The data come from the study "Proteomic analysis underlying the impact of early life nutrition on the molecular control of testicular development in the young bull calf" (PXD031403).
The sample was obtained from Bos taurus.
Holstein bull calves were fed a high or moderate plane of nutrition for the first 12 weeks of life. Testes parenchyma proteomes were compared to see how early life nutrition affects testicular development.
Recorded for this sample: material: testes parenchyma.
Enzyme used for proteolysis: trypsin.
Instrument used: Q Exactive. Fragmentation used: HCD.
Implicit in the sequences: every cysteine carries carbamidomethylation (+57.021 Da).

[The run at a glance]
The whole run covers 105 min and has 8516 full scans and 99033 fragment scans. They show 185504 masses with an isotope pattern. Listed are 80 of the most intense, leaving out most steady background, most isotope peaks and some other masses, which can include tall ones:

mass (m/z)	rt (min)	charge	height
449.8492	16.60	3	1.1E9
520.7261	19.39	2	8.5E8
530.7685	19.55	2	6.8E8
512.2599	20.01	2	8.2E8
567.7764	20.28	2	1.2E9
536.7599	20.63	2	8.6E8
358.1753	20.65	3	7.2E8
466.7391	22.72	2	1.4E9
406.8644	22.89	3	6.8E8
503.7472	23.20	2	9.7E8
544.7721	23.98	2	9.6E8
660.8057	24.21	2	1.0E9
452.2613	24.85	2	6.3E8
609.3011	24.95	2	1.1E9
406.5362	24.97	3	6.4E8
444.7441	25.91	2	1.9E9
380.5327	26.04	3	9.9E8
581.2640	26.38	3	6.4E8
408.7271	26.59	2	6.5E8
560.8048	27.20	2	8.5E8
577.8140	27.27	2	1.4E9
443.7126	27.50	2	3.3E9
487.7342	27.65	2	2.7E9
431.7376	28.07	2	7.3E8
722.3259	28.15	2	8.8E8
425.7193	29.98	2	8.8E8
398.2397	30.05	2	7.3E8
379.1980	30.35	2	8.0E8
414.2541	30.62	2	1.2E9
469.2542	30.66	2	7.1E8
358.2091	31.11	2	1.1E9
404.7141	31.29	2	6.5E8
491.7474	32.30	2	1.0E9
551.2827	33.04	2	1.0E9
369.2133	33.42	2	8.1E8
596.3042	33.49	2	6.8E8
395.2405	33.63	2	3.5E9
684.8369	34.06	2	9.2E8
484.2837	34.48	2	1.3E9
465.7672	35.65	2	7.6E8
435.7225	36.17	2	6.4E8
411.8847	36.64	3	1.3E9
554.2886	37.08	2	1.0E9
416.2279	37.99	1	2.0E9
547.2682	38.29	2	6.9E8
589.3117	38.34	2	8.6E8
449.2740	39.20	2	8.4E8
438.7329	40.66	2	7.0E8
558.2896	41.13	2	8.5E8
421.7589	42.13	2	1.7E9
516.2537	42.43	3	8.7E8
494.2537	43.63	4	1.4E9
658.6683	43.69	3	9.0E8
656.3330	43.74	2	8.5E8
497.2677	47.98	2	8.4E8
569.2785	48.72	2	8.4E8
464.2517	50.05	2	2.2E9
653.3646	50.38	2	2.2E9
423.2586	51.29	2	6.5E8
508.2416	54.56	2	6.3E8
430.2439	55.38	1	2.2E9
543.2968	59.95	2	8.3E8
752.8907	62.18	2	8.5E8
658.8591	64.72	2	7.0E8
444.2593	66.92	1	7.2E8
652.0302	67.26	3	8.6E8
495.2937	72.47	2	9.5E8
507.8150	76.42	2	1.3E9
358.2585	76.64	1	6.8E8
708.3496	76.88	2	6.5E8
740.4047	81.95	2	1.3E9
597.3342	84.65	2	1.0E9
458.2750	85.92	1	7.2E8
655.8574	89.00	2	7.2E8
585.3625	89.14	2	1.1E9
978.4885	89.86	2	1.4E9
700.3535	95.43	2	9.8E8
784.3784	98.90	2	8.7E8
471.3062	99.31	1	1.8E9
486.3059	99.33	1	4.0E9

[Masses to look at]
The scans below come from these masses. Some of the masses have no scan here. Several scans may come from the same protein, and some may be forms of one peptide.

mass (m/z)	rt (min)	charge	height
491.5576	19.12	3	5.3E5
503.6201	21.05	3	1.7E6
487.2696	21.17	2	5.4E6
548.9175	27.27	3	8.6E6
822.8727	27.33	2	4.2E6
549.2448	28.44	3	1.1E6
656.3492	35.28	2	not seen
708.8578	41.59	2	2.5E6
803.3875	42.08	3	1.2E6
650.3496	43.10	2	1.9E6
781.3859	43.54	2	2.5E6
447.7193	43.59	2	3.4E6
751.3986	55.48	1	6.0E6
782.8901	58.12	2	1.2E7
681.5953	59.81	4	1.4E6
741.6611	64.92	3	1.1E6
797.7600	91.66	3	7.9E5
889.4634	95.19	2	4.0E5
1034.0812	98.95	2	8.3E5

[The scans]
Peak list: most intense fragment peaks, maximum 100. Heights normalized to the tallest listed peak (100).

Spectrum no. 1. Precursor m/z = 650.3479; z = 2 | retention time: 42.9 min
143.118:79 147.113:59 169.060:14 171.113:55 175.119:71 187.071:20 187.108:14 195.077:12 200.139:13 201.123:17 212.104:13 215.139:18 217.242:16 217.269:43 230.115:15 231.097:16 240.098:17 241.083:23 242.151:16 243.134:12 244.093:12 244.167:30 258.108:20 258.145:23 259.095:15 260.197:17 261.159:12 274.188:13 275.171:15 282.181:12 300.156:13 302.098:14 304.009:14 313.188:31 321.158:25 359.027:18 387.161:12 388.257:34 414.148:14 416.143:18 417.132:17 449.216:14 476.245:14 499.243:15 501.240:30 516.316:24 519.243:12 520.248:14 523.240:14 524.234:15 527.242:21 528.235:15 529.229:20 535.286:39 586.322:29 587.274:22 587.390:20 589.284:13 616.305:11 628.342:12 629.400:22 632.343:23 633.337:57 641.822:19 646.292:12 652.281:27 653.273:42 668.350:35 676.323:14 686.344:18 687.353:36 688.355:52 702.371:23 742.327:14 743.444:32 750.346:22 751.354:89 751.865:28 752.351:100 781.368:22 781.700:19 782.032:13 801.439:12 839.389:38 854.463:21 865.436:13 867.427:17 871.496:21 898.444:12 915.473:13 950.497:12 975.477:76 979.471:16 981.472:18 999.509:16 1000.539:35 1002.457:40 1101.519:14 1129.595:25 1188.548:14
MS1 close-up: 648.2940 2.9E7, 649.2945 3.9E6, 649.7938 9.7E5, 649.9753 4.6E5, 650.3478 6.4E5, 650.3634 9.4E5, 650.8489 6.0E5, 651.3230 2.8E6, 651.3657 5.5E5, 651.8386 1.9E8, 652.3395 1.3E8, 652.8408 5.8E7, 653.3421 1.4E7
What each peak is: a(2) (143.118); y(1) (147.113); b(2) (171.113); y(2)-NH3 (258.145); y(2) (275.171); b(3) (300.156); y(3) (388.257); y(4) (516.316); y(5) (629.400); y(6) (743.444); y(7)-NH3 (854.463); y(7) (871.496); y(8) (1000.539); y(9) (1129.595)
Assignment: GLEEQNLQLQK
Probability correct: 99%
Also possible: n/a
From: Cingulin (CGN, F1MYN2)
Likely interfering peptide: ISVYYNEATGGK (2+), giving b(2) (201.123); y(3) (261.159); y(7) (676.323); y(8) (839.389); y(9) (1002.457); y(10) (1101.519); y(11) (1188.548)

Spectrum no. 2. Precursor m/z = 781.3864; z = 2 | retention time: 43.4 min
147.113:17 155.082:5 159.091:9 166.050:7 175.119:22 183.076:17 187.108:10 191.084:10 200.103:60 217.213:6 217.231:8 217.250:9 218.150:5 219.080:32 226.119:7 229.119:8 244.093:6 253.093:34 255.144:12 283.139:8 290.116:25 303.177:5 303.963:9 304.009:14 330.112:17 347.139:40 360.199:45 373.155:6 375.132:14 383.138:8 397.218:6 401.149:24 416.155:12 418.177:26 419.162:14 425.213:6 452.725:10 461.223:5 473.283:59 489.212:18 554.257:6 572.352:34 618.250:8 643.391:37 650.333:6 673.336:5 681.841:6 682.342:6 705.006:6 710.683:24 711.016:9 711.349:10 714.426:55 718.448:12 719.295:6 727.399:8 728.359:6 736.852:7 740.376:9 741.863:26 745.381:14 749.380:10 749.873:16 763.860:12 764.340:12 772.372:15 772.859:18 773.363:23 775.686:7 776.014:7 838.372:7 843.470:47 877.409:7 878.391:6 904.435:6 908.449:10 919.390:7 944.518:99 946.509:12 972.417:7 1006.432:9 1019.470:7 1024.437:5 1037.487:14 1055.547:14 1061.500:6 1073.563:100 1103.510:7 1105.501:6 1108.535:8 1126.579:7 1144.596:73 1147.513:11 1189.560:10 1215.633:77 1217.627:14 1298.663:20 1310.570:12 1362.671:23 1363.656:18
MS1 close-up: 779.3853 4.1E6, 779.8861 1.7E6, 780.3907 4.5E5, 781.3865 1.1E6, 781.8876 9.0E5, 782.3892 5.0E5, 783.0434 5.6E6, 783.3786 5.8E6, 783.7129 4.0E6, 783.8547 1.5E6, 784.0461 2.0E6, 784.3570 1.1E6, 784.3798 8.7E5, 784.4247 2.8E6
What each peak is: y(1) (175.119); b(2)-NH3 (183.076); internal-M(ox)A-CO (191.084); b(2) (200.103); internal-M(ox)A (219.080); b(3)-CH4SO (283.139); internal-M(ox)AA (290.116); y(2) (303.177); b(3)-NH3 (330.112); b(3) (347.139); y(3) (360.199); b(4)-NH3 (401.149); b(4) (418.177); internal-M(ox)AAE (419.162); b(5)-CH4SO (425.213); y(4) (473.283); b(5) (489.212); b(6)-CH4SO (554.257); y(5) (572.352); b(6) (618.250); y(6) (643.391); y(13)^2+ (681.841); y(13)^2+ 13C (682.342); y(7) (714.426); y(8) (843.470); b(9) (919.390); y(9) (944.518); b(10)-H2O (972.417); y(10)-H2O (1055.547); y(10) (1073.563); y(11)-H2O (1126.579); y(11) (1144.596); y(12) (1215.633); y(13)-CH4SO (1298.663); y(13) (1362.671)
Assignment: AQM(ox)AAETEAAVLGQR
Probability correct: 99%
Also possible: n/a
From: Cingulin (CGN, F1MYN2)

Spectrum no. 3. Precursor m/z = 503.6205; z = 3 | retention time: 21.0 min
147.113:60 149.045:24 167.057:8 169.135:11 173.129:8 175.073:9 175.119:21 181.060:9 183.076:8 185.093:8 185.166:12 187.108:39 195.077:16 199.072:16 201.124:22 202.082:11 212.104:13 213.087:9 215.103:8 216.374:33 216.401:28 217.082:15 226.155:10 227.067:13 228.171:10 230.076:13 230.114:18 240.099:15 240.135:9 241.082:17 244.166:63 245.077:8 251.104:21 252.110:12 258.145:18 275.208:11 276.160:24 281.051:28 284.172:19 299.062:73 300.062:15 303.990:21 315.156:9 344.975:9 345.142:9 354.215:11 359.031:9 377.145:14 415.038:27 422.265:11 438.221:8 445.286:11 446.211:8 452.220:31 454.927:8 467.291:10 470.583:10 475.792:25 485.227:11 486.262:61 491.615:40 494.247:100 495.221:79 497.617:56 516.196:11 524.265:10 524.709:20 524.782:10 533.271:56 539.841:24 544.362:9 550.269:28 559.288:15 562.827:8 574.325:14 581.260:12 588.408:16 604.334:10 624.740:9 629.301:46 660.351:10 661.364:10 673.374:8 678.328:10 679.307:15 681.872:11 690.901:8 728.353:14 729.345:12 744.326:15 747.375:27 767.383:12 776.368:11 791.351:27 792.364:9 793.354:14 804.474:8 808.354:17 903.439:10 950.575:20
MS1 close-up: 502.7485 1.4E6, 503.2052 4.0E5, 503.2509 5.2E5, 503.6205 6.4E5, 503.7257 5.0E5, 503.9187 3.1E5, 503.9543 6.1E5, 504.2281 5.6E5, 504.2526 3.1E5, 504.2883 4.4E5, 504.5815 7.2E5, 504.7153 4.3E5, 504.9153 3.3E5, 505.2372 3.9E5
What each peak is: y(1) (147.113); a(2) (217.082); b(2)-H2O (227.067); b(2) (245.077); y(2) (275.208); y(12)^3+ (422.265); b(9)-H2O^2+ (452.220); y(9)^2+ (475.792); parent-H2O^3+ (497.617); y(10)^2+ (539.841); b(11)-H2O^2+ (559.288); y(5) (588.408); b(13)^2+ (681.872); b(9)-H2O (903.439); y(9) (950.575)
Assignment: EDSVKPGAHLTVKK
Probability correct: 45%
Also possible: n/a
From: Heterogeneous nuclear ribonucleoprotein A3 (HNRNPA3, E1BEG2), if the peptide is right

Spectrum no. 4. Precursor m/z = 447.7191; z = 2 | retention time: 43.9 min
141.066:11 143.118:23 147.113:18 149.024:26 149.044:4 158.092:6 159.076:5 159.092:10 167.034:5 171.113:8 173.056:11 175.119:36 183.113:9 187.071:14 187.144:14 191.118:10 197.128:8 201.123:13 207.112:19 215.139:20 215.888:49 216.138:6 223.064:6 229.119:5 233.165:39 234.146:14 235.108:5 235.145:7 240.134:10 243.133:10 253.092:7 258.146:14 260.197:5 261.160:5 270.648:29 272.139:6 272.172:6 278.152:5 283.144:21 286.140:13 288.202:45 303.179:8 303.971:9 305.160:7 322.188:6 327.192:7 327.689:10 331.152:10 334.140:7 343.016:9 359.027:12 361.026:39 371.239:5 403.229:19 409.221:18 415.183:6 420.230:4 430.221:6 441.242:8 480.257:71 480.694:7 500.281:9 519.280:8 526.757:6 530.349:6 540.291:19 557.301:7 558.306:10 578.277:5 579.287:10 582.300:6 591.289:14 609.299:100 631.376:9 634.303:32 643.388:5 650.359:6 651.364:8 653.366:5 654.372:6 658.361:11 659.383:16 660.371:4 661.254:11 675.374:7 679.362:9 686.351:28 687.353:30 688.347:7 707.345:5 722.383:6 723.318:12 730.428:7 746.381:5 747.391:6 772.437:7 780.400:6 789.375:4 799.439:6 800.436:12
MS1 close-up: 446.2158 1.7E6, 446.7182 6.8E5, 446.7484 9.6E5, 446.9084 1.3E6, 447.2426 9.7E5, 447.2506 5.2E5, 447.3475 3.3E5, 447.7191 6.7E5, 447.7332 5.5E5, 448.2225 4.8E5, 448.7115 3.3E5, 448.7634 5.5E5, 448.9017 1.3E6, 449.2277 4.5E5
What each peak is: y(1)-NH3 (158.092); b(2) (173.056); y(1) (175.119); a(3) (258.146); b(3) (286.140); y(2)-NH3 (305.160); y(2) (322.188); y(3) (409.221); b(4) (415.183); y(4) (480.257); y(5)-H2O (591.289); y(5) (609.299); y(6) (722.383)
Assignment: DGLEASFR
Probability correct: 99%
Also possible: n/a
From: Ribonuclease H2 subunit C (RNASEH2C, Q2M2U4)
Likely interfering peptide: RTLEGELHDLR (3+), giving y(2) (288.202); b(3) (371.239); y(3) (403.229); b(4) (500.281); y(4) (540.291); b(5) (557.301); b(6) (686.351)

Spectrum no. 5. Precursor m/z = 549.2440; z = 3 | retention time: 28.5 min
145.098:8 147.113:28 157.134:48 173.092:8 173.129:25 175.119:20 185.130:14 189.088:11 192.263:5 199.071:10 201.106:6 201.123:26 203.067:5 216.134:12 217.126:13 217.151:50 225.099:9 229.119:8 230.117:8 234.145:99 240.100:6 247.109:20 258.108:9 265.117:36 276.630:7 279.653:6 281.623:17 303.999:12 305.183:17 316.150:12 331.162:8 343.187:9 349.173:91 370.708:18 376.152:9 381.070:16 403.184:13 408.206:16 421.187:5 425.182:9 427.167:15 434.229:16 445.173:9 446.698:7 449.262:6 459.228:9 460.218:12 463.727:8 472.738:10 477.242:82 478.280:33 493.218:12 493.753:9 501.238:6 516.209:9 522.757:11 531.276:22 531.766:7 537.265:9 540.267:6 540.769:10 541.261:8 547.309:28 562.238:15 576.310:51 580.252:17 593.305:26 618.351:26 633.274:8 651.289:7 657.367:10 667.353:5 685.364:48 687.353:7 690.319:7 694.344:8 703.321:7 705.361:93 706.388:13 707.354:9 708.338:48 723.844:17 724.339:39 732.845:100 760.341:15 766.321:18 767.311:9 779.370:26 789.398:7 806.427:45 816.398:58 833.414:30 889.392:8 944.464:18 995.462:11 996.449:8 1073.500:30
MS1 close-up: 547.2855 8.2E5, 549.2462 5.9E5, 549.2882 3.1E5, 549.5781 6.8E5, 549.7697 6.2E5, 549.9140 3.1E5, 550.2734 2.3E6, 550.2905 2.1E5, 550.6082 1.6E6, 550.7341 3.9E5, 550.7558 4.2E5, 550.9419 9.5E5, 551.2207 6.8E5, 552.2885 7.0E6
What each peak is: y(1) (175.119); b(2) (225.099); b(5)^2+ (247.109); b(6)-H2O^2+ (281.623); b(9)-H2O^2+ (425.182); y(4) (478.280); b(5) (493.218); b(6)-H2O (562.238); b(6) (580.252); y(5) (593.305); b(7)-H2O (633.274); b(7) (651.289); y(6)-H2O (690.319); y(6) (708.338); b(8) (766.321); y(7) (779.370); y(9) (995.462)
Assignment: HSGPNSADTAN(deam)DGFVR
Probability correct: 98%
Also possible: n/a
From: Heterogeneous nuclear ribonucleoprotein F (HNRNPF, Q5E9J1)

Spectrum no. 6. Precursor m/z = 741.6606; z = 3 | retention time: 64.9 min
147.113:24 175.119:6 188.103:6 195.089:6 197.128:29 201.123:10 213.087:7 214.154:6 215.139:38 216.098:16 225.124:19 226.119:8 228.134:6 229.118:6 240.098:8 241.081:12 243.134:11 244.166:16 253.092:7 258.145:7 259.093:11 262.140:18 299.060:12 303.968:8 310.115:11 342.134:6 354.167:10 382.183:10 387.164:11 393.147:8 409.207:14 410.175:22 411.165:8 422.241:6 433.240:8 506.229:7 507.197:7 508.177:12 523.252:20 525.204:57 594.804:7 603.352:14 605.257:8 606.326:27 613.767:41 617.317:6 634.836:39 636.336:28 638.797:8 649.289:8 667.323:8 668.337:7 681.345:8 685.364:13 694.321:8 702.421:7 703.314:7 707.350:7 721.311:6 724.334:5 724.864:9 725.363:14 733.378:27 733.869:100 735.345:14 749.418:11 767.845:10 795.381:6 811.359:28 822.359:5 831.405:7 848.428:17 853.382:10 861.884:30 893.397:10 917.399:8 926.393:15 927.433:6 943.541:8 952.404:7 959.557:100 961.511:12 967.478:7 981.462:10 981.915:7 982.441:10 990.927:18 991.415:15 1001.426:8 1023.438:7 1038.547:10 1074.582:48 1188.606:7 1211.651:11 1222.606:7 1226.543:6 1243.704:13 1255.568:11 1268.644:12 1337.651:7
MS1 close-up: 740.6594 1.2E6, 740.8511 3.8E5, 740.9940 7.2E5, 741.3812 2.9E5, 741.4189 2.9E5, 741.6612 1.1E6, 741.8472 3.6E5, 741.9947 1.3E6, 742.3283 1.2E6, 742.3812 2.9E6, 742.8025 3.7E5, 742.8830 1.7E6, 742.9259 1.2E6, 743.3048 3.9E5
What each peak is: y(1) (147.113); a(2) (215.139); b(2)-H2O (225.124); b(2) (243.134); y(2)-NH3 (258.145); b(3)-H2O (354.167); y(3) (422.241); y(10)^2+ (638.797); y(5) (667.323); y(11)-H2O^2+ (694.321); y(11)^2+ (703.314); y(12)^2+ (767.845); y(6) (795.381); y(13)^2+ (811.359); y(14)^2+ (861.884); y(15)-H2O^2+ (917.399); y(15)^2+ (926.393); y(7) (981.462); y(16)-H2O^2+ (981.915); y(16)^2+ (990.927)
Assignment: ELEETSEETGHWQNMFQK
Probability correct: 99%
Also possible: n/a
From: Cingulin (CGN, F1MYN2)

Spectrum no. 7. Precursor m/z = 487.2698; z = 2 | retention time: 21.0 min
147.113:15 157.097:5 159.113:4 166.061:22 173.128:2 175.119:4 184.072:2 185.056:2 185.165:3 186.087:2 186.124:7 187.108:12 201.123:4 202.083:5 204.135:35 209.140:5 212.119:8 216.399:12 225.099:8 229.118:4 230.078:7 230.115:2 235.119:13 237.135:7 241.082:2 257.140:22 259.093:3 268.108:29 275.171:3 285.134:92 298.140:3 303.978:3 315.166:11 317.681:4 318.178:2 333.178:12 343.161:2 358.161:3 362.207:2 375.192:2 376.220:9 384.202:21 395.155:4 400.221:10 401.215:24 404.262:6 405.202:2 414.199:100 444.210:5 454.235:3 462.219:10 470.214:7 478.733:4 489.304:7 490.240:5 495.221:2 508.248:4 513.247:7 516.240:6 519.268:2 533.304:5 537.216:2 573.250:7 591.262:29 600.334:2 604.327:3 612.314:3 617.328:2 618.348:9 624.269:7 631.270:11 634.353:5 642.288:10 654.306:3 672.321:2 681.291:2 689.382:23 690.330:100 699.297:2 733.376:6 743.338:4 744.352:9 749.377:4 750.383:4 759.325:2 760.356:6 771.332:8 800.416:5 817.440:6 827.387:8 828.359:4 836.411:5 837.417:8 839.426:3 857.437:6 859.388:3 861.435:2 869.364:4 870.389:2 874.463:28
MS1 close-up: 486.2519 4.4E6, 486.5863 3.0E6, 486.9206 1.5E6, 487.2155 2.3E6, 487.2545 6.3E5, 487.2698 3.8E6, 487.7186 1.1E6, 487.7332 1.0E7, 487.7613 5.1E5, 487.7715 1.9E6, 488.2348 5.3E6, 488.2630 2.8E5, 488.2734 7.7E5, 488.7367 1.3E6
What each peak is: y(1) (147.113); b(2) (157.097); y(2) (275.171); y(3) (376.220); y(7)-H2O^2+ (400.221); y(4) (489.304); y(5)-H2O (600.334); y(5) (618.348); y(6) (689.382); y(7)-NH3 (800.416); y(7) (817.440); y(8)-NH3 (857.437); y(8) (874.463)
Assignment: VGQAELTQK
Probability correct: 90%
Also possible: n/a
From: Cingulin (CGN, F1MYN2)
Likely interfering peptide: NDLDDPER (2+), giving y(1) (175.119); b(2) (230.078); b(3) (343.161); y(3) (401.215); y(4) (516.240); y(5) (631.270); y(6) (744.352)

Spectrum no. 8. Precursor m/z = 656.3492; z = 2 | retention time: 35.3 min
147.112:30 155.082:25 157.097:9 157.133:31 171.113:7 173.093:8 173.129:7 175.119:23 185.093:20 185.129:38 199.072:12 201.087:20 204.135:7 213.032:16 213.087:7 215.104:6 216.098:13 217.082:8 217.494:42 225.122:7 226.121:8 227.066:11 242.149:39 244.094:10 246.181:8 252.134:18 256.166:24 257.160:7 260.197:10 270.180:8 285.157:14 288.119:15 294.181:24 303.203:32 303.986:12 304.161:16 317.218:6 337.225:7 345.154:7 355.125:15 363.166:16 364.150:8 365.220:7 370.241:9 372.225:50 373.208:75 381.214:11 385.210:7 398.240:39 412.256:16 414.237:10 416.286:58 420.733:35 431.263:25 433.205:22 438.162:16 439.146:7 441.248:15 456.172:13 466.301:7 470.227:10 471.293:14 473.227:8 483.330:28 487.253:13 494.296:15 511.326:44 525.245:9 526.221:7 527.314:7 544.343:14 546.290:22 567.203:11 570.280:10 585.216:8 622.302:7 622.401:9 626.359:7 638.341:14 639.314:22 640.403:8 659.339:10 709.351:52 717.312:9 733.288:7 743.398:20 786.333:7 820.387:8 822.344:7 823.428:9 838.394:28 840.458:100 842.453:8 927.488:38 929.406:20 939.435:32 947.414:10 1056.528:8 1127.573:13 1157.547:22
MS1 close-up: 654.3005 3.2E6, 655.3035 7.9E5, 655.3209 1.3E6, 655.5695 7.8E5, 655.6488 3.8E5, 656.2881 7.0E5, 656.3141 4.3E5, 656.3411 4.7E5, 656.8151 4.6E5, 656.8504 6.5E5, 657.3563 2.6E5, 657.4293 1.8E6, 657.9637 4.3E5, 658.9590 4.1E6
What each peak is: y(1) (147.112); a(2) (157.133); b(2) (185.129); b(3) (256.166); y(2) (260.197); internal-AES (288.119); b(4) (385.210); y(8)^2+ (420.733); y(7) (743.398); y(8)-NH3 (823.428); y(8) (840.458); y(9) (927.488); y(10) (1056.528); y(11) (1127.573)
Assignment: ALAESPPSANNIK
Probability correct: 99%
Also possible: n/a
From: Calcium uptake protein 1, mitochondrial (MICU1, Q0IIL1)
Likely interfering peptide: EDQTEYLEER (2+), giving y(1) (175.119); y(2) (304.161); y(3) (433.205); y(4) (546.290); y(5) (709.351); y(6) (838.394)

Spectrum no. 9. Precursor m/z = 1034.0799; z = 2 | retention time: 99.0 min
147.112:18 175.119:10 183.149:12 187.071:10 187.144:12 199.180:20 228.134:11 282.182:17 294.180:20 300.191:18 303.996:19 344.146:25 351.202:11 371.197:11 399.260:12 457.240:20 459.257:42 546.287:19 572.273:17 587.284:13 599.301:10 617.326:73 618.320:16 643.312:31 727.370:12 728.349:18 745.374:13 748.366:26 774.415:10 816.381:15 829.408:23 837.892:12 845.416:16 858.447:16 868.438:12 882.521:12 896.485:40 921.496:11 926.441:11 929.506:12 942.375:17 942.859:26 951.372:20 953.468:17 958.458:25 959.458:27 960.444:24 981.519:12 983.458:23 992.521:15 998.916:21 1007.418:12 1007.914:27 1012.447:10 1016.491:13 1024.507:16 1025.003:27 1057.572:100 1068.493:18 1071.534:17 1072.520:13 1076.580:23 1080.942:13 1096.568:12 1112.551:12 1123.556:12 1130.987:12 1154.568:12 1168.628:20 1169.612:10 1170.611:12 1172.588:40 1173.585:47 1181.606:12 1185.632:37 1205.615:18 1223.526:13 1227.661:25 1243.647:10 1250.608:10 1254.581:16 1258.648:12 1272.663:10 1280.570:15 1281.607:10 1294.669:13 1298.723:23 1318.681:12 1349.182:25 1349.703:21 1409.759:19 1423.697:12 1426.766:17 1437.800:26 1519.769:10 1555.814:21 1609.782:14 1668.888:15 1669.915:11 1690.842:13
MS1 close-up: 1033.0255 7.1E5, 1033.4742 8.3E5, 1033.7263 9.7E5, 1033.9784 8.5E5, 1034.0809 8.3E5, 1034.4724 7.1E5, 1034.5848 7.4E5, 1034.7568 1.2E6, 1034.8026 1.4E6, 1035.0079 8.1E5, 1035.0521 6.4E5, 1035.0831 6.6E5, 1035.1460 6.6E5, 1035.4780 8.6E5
What each peak is: y(1) (147.112); b(3)-H2O (282.182); b(3) (300.191); b(4) (399.260); y(5) (459.257); y(6) (546.287); y(7) (617.326); y(8) (748.366); b(8) (882.521); y(11) (1057.572); y(12) (1185.632); y(13) (1298.723); y(14)-NH3 (1409.759); y(14) (1426.766); y(15) (1555.814); y(16) (1668.888)
Assignment: VSLVLEQLQPLVMASPGSAK
Probability correct: 99%
Also possible: n/a
From: Cingulin (CGN, F1MYN2)

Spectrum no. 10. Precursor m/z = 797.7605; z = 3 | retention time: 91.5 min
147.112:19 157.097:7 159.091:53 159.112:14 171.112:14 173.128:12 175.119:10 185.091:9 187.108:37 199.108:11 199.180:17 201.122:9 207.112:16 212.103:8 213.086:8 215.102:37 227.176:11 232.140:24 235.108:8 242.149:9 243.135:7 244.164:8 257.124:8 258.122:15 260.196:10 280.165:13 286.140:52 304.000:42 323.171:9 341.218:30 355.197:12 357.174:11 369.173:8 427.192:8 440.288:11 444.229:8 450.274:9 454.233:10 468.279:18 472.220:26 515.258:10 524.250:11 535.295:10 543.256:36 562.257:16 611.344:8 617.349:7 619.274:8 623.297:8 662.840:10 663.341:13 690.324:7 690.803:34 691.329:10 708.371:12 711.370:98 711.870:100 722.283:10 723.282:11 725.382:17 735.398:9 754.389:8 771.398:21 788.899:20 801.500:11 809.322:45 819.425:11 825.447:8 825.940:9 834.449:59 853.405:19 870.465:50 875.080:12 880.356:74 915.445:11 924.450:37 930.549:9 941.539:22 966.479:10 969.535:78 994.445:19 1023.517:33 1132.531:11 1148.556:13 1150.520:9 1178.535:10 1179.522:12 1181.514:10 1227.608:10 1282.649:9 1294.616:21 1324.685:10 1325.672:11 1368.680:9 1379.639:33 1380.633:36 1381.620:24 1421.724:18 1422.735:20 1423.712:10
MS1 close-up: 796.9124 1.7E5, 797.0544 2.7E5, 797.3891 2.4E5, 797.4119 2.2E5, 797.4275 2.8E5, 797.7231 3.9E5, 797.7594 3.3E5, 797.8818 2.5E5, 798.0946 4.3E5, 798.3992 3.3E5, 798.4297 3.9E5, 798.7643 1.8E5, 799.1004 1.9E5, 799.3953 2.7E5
What each peak is: y(1) (147.112); a(2) (173.128); b(2) (201.122); y(12)^2+ (662.840); y(12)^2+ 13C (663.341); y(13)^2+ (711.370); y(13)^2+ 13C (711.870); b(14)-NH3^2+ (725.382); b(7) (771.398); b(8) (870.465); y(8) (924.450); a(9) (941.539); b(9) (969.535); y(9) (1023.517); y(11) (1227.608); y(12) (1324.685); y(13) (1421.724); y(13) 13C (1422.735)
Assignment: SLRGEEVVVPPGFVGYVVTEEK picked at isotope +1
Probability correct: 90%
Also possible: n/a
From: Ribonuclease H2 subunit C (RNASEH2C, Q2M2U4)

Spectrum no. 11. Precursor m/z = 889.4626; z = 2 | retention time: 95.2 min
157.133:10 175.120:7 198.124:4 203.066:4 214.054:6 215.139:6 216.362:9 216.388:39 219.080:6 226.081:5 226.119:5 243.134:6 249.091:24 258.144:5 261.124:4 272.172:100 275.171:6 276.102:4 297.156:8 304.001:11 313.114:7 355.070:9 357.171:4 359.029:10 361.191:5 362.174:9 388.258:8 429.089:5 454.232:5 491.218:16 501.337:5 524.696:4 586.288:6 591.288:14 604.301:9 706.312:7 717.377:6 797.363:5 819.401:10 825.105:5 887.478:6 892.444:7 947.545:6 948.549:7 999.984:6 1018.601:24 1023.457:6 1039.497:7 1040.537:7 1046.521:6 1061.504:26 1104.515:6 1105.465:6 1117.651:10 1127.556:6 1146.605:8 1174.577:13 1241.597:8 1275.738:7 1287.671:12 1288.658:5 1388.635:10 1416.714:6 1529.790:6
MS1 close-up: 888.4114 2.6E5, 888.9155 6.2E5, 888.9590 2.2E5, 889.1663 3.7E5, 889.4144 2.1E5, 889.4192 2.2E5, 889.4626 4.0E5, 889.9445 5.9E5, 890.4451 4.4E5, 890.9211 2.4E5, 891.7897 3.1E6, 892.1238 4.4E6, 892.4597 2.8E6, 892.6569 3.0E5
What each peak is: b(2) (203.066); y(2)-NH3 (258.144); y(2) (275.171); b(3)-H2O (313.114); y(3) (388.258); y(4) (501.337); y(8) (947.545); y(8) 13C (948.549); y(9) (1018.601); y(10) (1117.651); y(12) (1275.738)
Assignment: DSQGNGTVAGFELLLQK picked at isotope +1
Probability correct: 90%
Also possible: n/a
From: Growth arrest-specific protein 7 (GAS7, A0A3Q1M5P1)

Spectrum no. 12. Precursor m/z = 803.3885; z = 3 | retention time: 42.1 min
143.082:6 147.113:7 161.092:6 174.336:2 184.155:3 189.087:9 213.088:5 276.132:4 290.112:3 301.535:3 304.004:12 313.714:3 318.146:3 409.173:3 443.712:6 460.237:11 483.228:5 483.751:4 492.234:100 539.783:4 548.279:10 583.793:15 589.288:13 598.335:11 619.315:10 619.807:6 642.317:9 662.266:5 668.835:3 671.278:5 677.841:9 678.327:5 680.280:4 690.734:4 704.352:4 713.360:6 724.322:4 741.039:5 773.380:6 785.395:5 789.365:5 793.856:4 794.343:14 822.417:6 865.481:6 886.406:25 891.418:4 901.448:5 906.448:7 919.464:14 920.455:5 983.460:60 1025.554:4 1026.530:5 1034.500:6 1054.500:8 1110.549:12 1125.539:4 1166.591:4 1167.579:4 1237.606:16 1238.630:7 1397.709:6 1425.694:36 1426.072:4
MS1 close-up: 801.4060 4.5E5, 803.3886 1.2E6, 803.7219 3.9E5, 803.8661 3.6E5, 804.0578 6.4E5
What each peak is: internal-AA (143.082); y(1) (147.113); a(2) (161.092); b(2) (189.087); internal-PD (213.088); y(8)^2+ (443.712); y(9)-CH4SO^2+ (460.237); y(9)-H2O^2+ (483.228); y(9)^2+ (492.234); b(11)^2+ (642.317); b(12)-H2O^2+ (668.835); b(12)^2+ (677.841); b(13)-H2O^2+ (704.352); b(13)^2+ (713.360); y(7) (789.365); y(8)-CH4SO (822.417); y(8) (886.406); y(16)^2+ (891.418); y(9)-CH4SO (919.464); y(9) (983.460); b(9) (1026.530); y(10) (1054.500); y(20)^2+ (1110.549); y(11) (1125.539); a(13) (1397.709); b(13) (1425.694)
Assignment: STPDLLRDQQEAAPPGSM(ox)DHVK
Probability correct: 90%
Also possible: n/a
From: Cingulin (CGN, F1MYN2)

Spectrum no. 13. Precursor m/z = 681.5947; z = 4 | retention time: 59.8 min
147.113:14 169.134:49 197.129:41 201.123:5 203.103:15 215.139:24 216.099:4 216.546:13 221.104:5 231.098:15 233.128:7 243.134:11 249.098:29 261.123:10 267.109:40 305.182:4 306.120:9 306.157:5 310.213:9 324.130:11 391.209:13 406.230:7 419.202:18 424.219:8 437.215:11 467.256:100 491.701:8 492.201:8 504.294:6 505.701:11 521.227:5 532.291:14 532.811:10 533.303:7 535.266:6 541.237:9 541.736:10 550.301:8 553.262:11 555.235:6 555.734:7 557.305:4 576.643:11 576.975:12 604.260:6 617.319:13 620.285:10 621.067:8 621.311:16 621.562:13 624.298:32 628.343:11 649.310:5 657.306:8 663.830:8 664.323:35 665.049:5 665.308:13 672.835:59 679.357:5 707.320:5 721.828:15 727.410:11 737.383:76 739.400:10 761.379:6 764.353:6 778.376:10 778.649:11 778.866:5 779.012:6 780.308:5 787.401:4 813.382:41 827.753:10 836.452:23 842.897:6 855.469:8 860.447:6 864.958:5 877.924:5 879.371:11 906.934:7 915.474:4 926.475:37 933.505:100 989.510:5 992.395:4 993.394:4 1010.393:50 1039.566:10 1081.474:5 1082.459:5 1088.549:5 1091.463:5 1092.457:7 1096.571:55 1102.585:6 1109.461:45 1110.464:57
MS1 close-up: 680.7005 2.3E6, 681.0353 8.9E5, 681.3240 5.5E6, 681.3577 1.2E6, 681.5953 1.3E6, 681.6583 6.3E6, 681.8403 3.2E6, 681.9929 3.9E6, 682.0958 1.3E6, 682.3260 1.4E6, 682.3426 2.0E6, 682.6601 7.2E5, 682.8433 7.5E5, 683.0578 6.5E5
What each peak is: y(1) (147.113); a(2) (215.139); b(2) (243.134); y(6)-NH3^2+ (306.157); y(5) (557.305); y(23)^4+ (621.067); y(6) (628.343); y(7) (727.410); b(14)^2+ (778.376); y(23)^3+ (827.753); b(15)^2+ (842.897); y(8) (855.469); y(20)^2+ (1088.549)
Assignment: LEPAHPHLQGMSQEELAQVATHATK
Probability correct: 90%
Also possible: n/a
From: Peptidoglycan recognition protein 1 (PGLYRP2, E1BH94)

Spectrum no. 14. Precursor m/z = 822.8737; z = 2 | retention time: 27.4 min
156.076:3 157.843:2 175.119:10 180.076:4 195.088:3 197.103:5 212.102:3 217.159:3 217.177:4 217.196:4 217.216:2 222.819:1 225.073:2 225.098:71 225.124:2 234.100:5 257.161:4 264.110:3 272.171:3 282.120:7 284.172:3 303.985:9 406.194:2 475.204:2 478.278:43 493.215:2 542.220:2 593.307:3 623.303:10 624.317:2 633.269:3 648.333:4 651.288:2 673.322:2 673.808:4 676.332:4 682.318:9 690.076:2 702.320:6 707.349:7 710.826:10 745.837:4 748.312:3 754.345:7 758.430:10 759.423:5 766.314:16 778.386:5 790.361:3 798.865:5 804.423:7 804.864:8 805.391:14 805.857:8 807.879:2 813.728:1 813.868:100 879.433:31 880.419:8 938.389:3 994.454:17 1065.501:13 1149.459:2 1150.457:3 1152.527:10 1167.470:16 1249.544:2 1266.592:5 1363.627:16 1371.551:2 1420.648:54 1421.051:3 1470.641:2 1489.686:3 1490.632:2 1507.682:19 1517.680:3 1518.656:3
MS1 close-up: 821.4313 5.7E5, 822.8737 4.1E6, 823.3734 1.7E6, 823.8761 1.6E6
Against scan 5, this peptide measures about 0.98 Da lighter. Shared peaks include scan 5's b(2), b(5), b(7), b(8), y(1), y(4) and y(5). Moved by the same mass: scan 5's y(6) to 707.349, y(7) to 778.386.
What each peak is: y(1) (175.119); a(2) (197.103); internal-PN (212.102); b(2) (225.098); y(2)-NH3 (257.161); b(3)-H2O (264.110); b(3) (282.120); b(5)-H2O (475.204); y(4) (478.278); b(5) (493.215); y(5) (593.307); b(7)-H2O (633.269); b(7) (651.288); y(13)-NH3^2+ (673.808); y(13)^2+ (682.318); y(14)-NH3^2+ (702.320); y(6) (707.349); y(14)^2+ (710.826); y(15)-NH3^2+ (745.837); y(15)^2+ (754.345); b(8) (766.314); y(7) (778.386); parent-H2O^2+ (813.868); y(8) (879.433); b(10) (938.389); y(9) (994.454); y(10) (1065.501); b(12)-H2O (1149.459); b(12)-H2O 13C (1150.457); y(11) (1152.527); b(12) (1167.470); y(12)-NH3 (1249.544); y(13) (1363.627); b(14) (1371.551); y(14) (1420.648); b(15) (1470.641); y(15) (1507.682)
Assignment: HSGPNSADTANDGFVR
Probability correct: 99%
Also possible: n/a
From: Heterogeneous nuclear ribonucleoprotein F (HNRNPF, Q5E9J1)

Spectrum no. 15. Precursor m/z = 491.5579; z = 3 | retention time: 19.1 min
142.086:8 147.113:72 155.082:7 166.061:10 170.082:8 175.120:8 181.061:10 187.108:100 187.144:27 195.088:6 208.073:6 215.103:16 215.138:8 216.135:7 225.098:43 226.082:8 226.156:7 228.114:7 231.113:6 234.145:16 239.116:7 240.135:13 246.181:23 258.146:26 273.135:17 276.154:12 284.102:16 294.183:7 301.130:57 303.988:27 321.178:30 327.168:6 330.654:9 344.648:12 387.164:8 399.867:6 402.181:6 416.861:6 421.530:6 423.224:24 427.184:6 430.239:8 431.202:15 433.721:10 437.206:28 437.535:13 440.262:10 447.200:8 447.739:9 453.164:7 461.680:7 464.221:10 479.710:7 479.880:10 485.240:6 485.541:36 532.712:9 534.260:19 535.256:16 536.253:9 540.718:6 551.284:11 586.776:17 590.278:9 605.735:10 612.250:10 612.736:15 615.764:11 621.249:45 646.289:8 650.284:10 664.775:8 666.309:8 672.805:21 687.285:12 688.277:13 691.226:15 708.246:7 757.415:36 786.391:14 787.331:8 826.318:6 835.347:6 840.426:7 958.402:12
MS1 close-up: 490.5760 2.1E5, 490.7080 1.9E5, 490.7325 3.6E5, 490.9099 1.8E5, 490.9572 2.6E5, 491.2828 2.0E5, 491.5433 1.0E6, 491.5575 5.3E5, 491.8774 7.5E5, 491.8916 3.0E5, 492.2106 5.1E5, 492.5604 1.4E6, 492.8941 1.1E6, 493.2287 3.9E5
What each peak is: y(1) (147.113); y(2) (246.181); a(2) (273.135); b(2) (301.130); b(3) (402.181); y(11)^3+ (437.206); y(8)^2+ (479.710); y(4) (535.256); y(9)^2+ (536.253); b(9)-H2O^2+ (540.718); y(10)^2+ (586.776); b(10)-NH3^2+ (605.735); y(11)-H2O^2+ (646.289); y(5) (650.284); y(6) (787.331); y(8) (958.402)
Assignment: YHTINGHN(deam)CEVK
Probability correct: 85%
Also possible: YHTIN(deam)GHNCEVK [10%]
From: Heterogeneous nuclear ribonucleoprotein A3 (HNRNPA3, E1BEG2)

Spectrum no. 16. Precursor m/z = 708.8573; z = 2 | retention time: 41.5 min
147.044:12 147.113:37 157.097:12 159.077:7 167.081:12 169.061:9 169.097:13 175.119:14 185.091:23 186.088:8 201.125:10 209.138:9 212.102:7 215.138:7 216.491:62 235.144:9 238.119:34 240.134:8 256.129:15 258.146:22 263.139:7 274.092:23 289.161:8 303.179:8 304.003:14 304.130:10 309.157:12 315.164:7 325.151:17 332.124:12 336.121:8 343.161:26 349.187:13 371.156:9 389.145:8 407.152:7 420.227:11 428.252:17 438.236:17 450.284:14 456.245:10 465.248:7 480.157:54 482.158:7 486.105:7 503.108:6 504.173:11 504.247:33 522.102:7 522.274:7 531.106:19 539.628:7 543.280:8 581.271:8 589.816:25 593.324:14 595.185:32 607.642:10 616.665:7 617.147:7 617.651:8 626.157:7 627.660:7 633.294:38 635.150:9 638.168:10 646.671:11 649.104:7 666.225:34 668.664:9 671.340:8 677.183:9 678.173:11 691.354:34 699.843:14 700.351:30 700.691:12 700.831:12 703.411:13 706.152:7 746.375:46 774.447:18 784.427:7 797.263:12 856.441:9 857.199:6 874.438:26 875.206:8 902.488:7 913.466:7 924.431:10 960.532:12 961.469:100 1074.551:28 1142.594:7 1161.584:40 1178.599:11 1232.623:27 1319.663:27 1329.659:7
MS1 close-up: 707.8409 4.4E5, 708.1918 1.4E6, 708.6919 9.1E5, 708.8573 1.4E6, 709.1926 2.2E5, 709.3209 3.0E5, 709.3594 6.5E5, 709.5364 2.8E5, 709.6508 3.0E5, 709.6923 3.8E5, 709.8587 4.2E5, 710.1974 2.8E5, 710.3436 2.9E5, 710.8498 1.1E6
What each peak is: a(2) (157.097); internal-SA (159.077); b(2)-H2O (167.081); y(1) (175.119); b(2) (185.091); internal-SL (201.125); b(3)-H2O (238.119); b(3) (256.129); y(2) (289.161); a(4) (315.164); b(4)-H2O (325.151); b(4) (343.161); a(5) (428.252); b(5)-H2O (438.236); b(5) (456.245); y(4) (504.247); b(6) (543.280); y(5) (633.294); b(7) (671.340); parent-H2O^2+ (699.843); parent-NH3^2+ (700.351); y(6) (746.375); b(8) (784.427); y(7) (874.438); b(9) (913.466); y(8) (961.469); y(9) (1074.551); y(10) (1161.584); y(11) (1232.623); y(12) (1319.663)
Assignment: PSASLSQLESQNR
Probability correct: 99%
Also possible: n/a
From: Cingulin (CGN, F1MYN2)

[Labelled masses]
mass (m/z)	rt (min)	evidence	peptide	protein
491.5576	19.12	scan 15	YHTINGHN(deam)CEVK (site uncertain)	HNRNPA3
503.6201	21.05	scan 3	EDSVKPGAHLTVKK (only a guess)	HNRNPA3, if the peptide is right
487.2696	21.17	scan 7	VGQAELTQK	CGN
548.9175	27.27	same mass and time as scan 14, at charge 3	HSGPNSADTANDGFVR	HNRNPF
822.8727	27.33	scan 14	HSGPNSADTANDGFVR	HNRNPF
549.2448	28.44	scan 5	HSGPNSADTAN(deam)DGFVR	HNRNPF
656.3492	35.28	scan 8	ALAESPPSANNIK	MICU1
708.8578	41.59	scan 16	PSASLSQLESQNR	CGN
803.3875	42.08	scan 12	STPDLLRDQQEAAPPGSM(ox)DHVK	CGN
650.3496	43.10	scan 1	GLEEQNLQLQK	CGN
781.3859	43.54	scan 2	AQM(ox)AAETEAAVLGQR	CGN
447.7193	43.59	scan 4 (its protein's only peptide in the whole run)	DGLEASFR	RNASEH2C (rests on one peptide)
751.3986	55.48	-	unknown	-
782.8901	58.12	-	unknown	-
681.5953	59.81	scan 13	LEPAHPHLQGMSQEELAQVATHATK	PGLYRP2
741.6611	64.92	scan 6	ELEETSEETGHWQNMFQK	CGN
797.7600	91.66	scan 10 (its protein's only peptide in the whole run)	SLRGEEVVVPPGFVGYVVTEEK picked at isotope +1	RNASEH2C (rests on one peptide)
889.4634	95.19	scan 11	DSQGNGTVAGFELLLQK picked at isotope +1	GAS7
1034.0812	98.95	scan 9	VSLVLEQLQPLVMASPGSAK	CGN

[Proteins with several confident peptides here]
- Scans 1, 2, 6, 7, 9, 12 and 16: 7 peptides of Cingulin (CGN, F1MYN2). These scans cover residues 305-326, 348-376, 569-586, 684-694, 709-723 and 1049-1061 of its 1209 residues.
- Scans 4 and 10: 2 peptides of Ribonuclease H2 subunit C (RNASEH2C, Q2M2U4). These scans cover residues 57-64 and 67-88 of its 165 residues.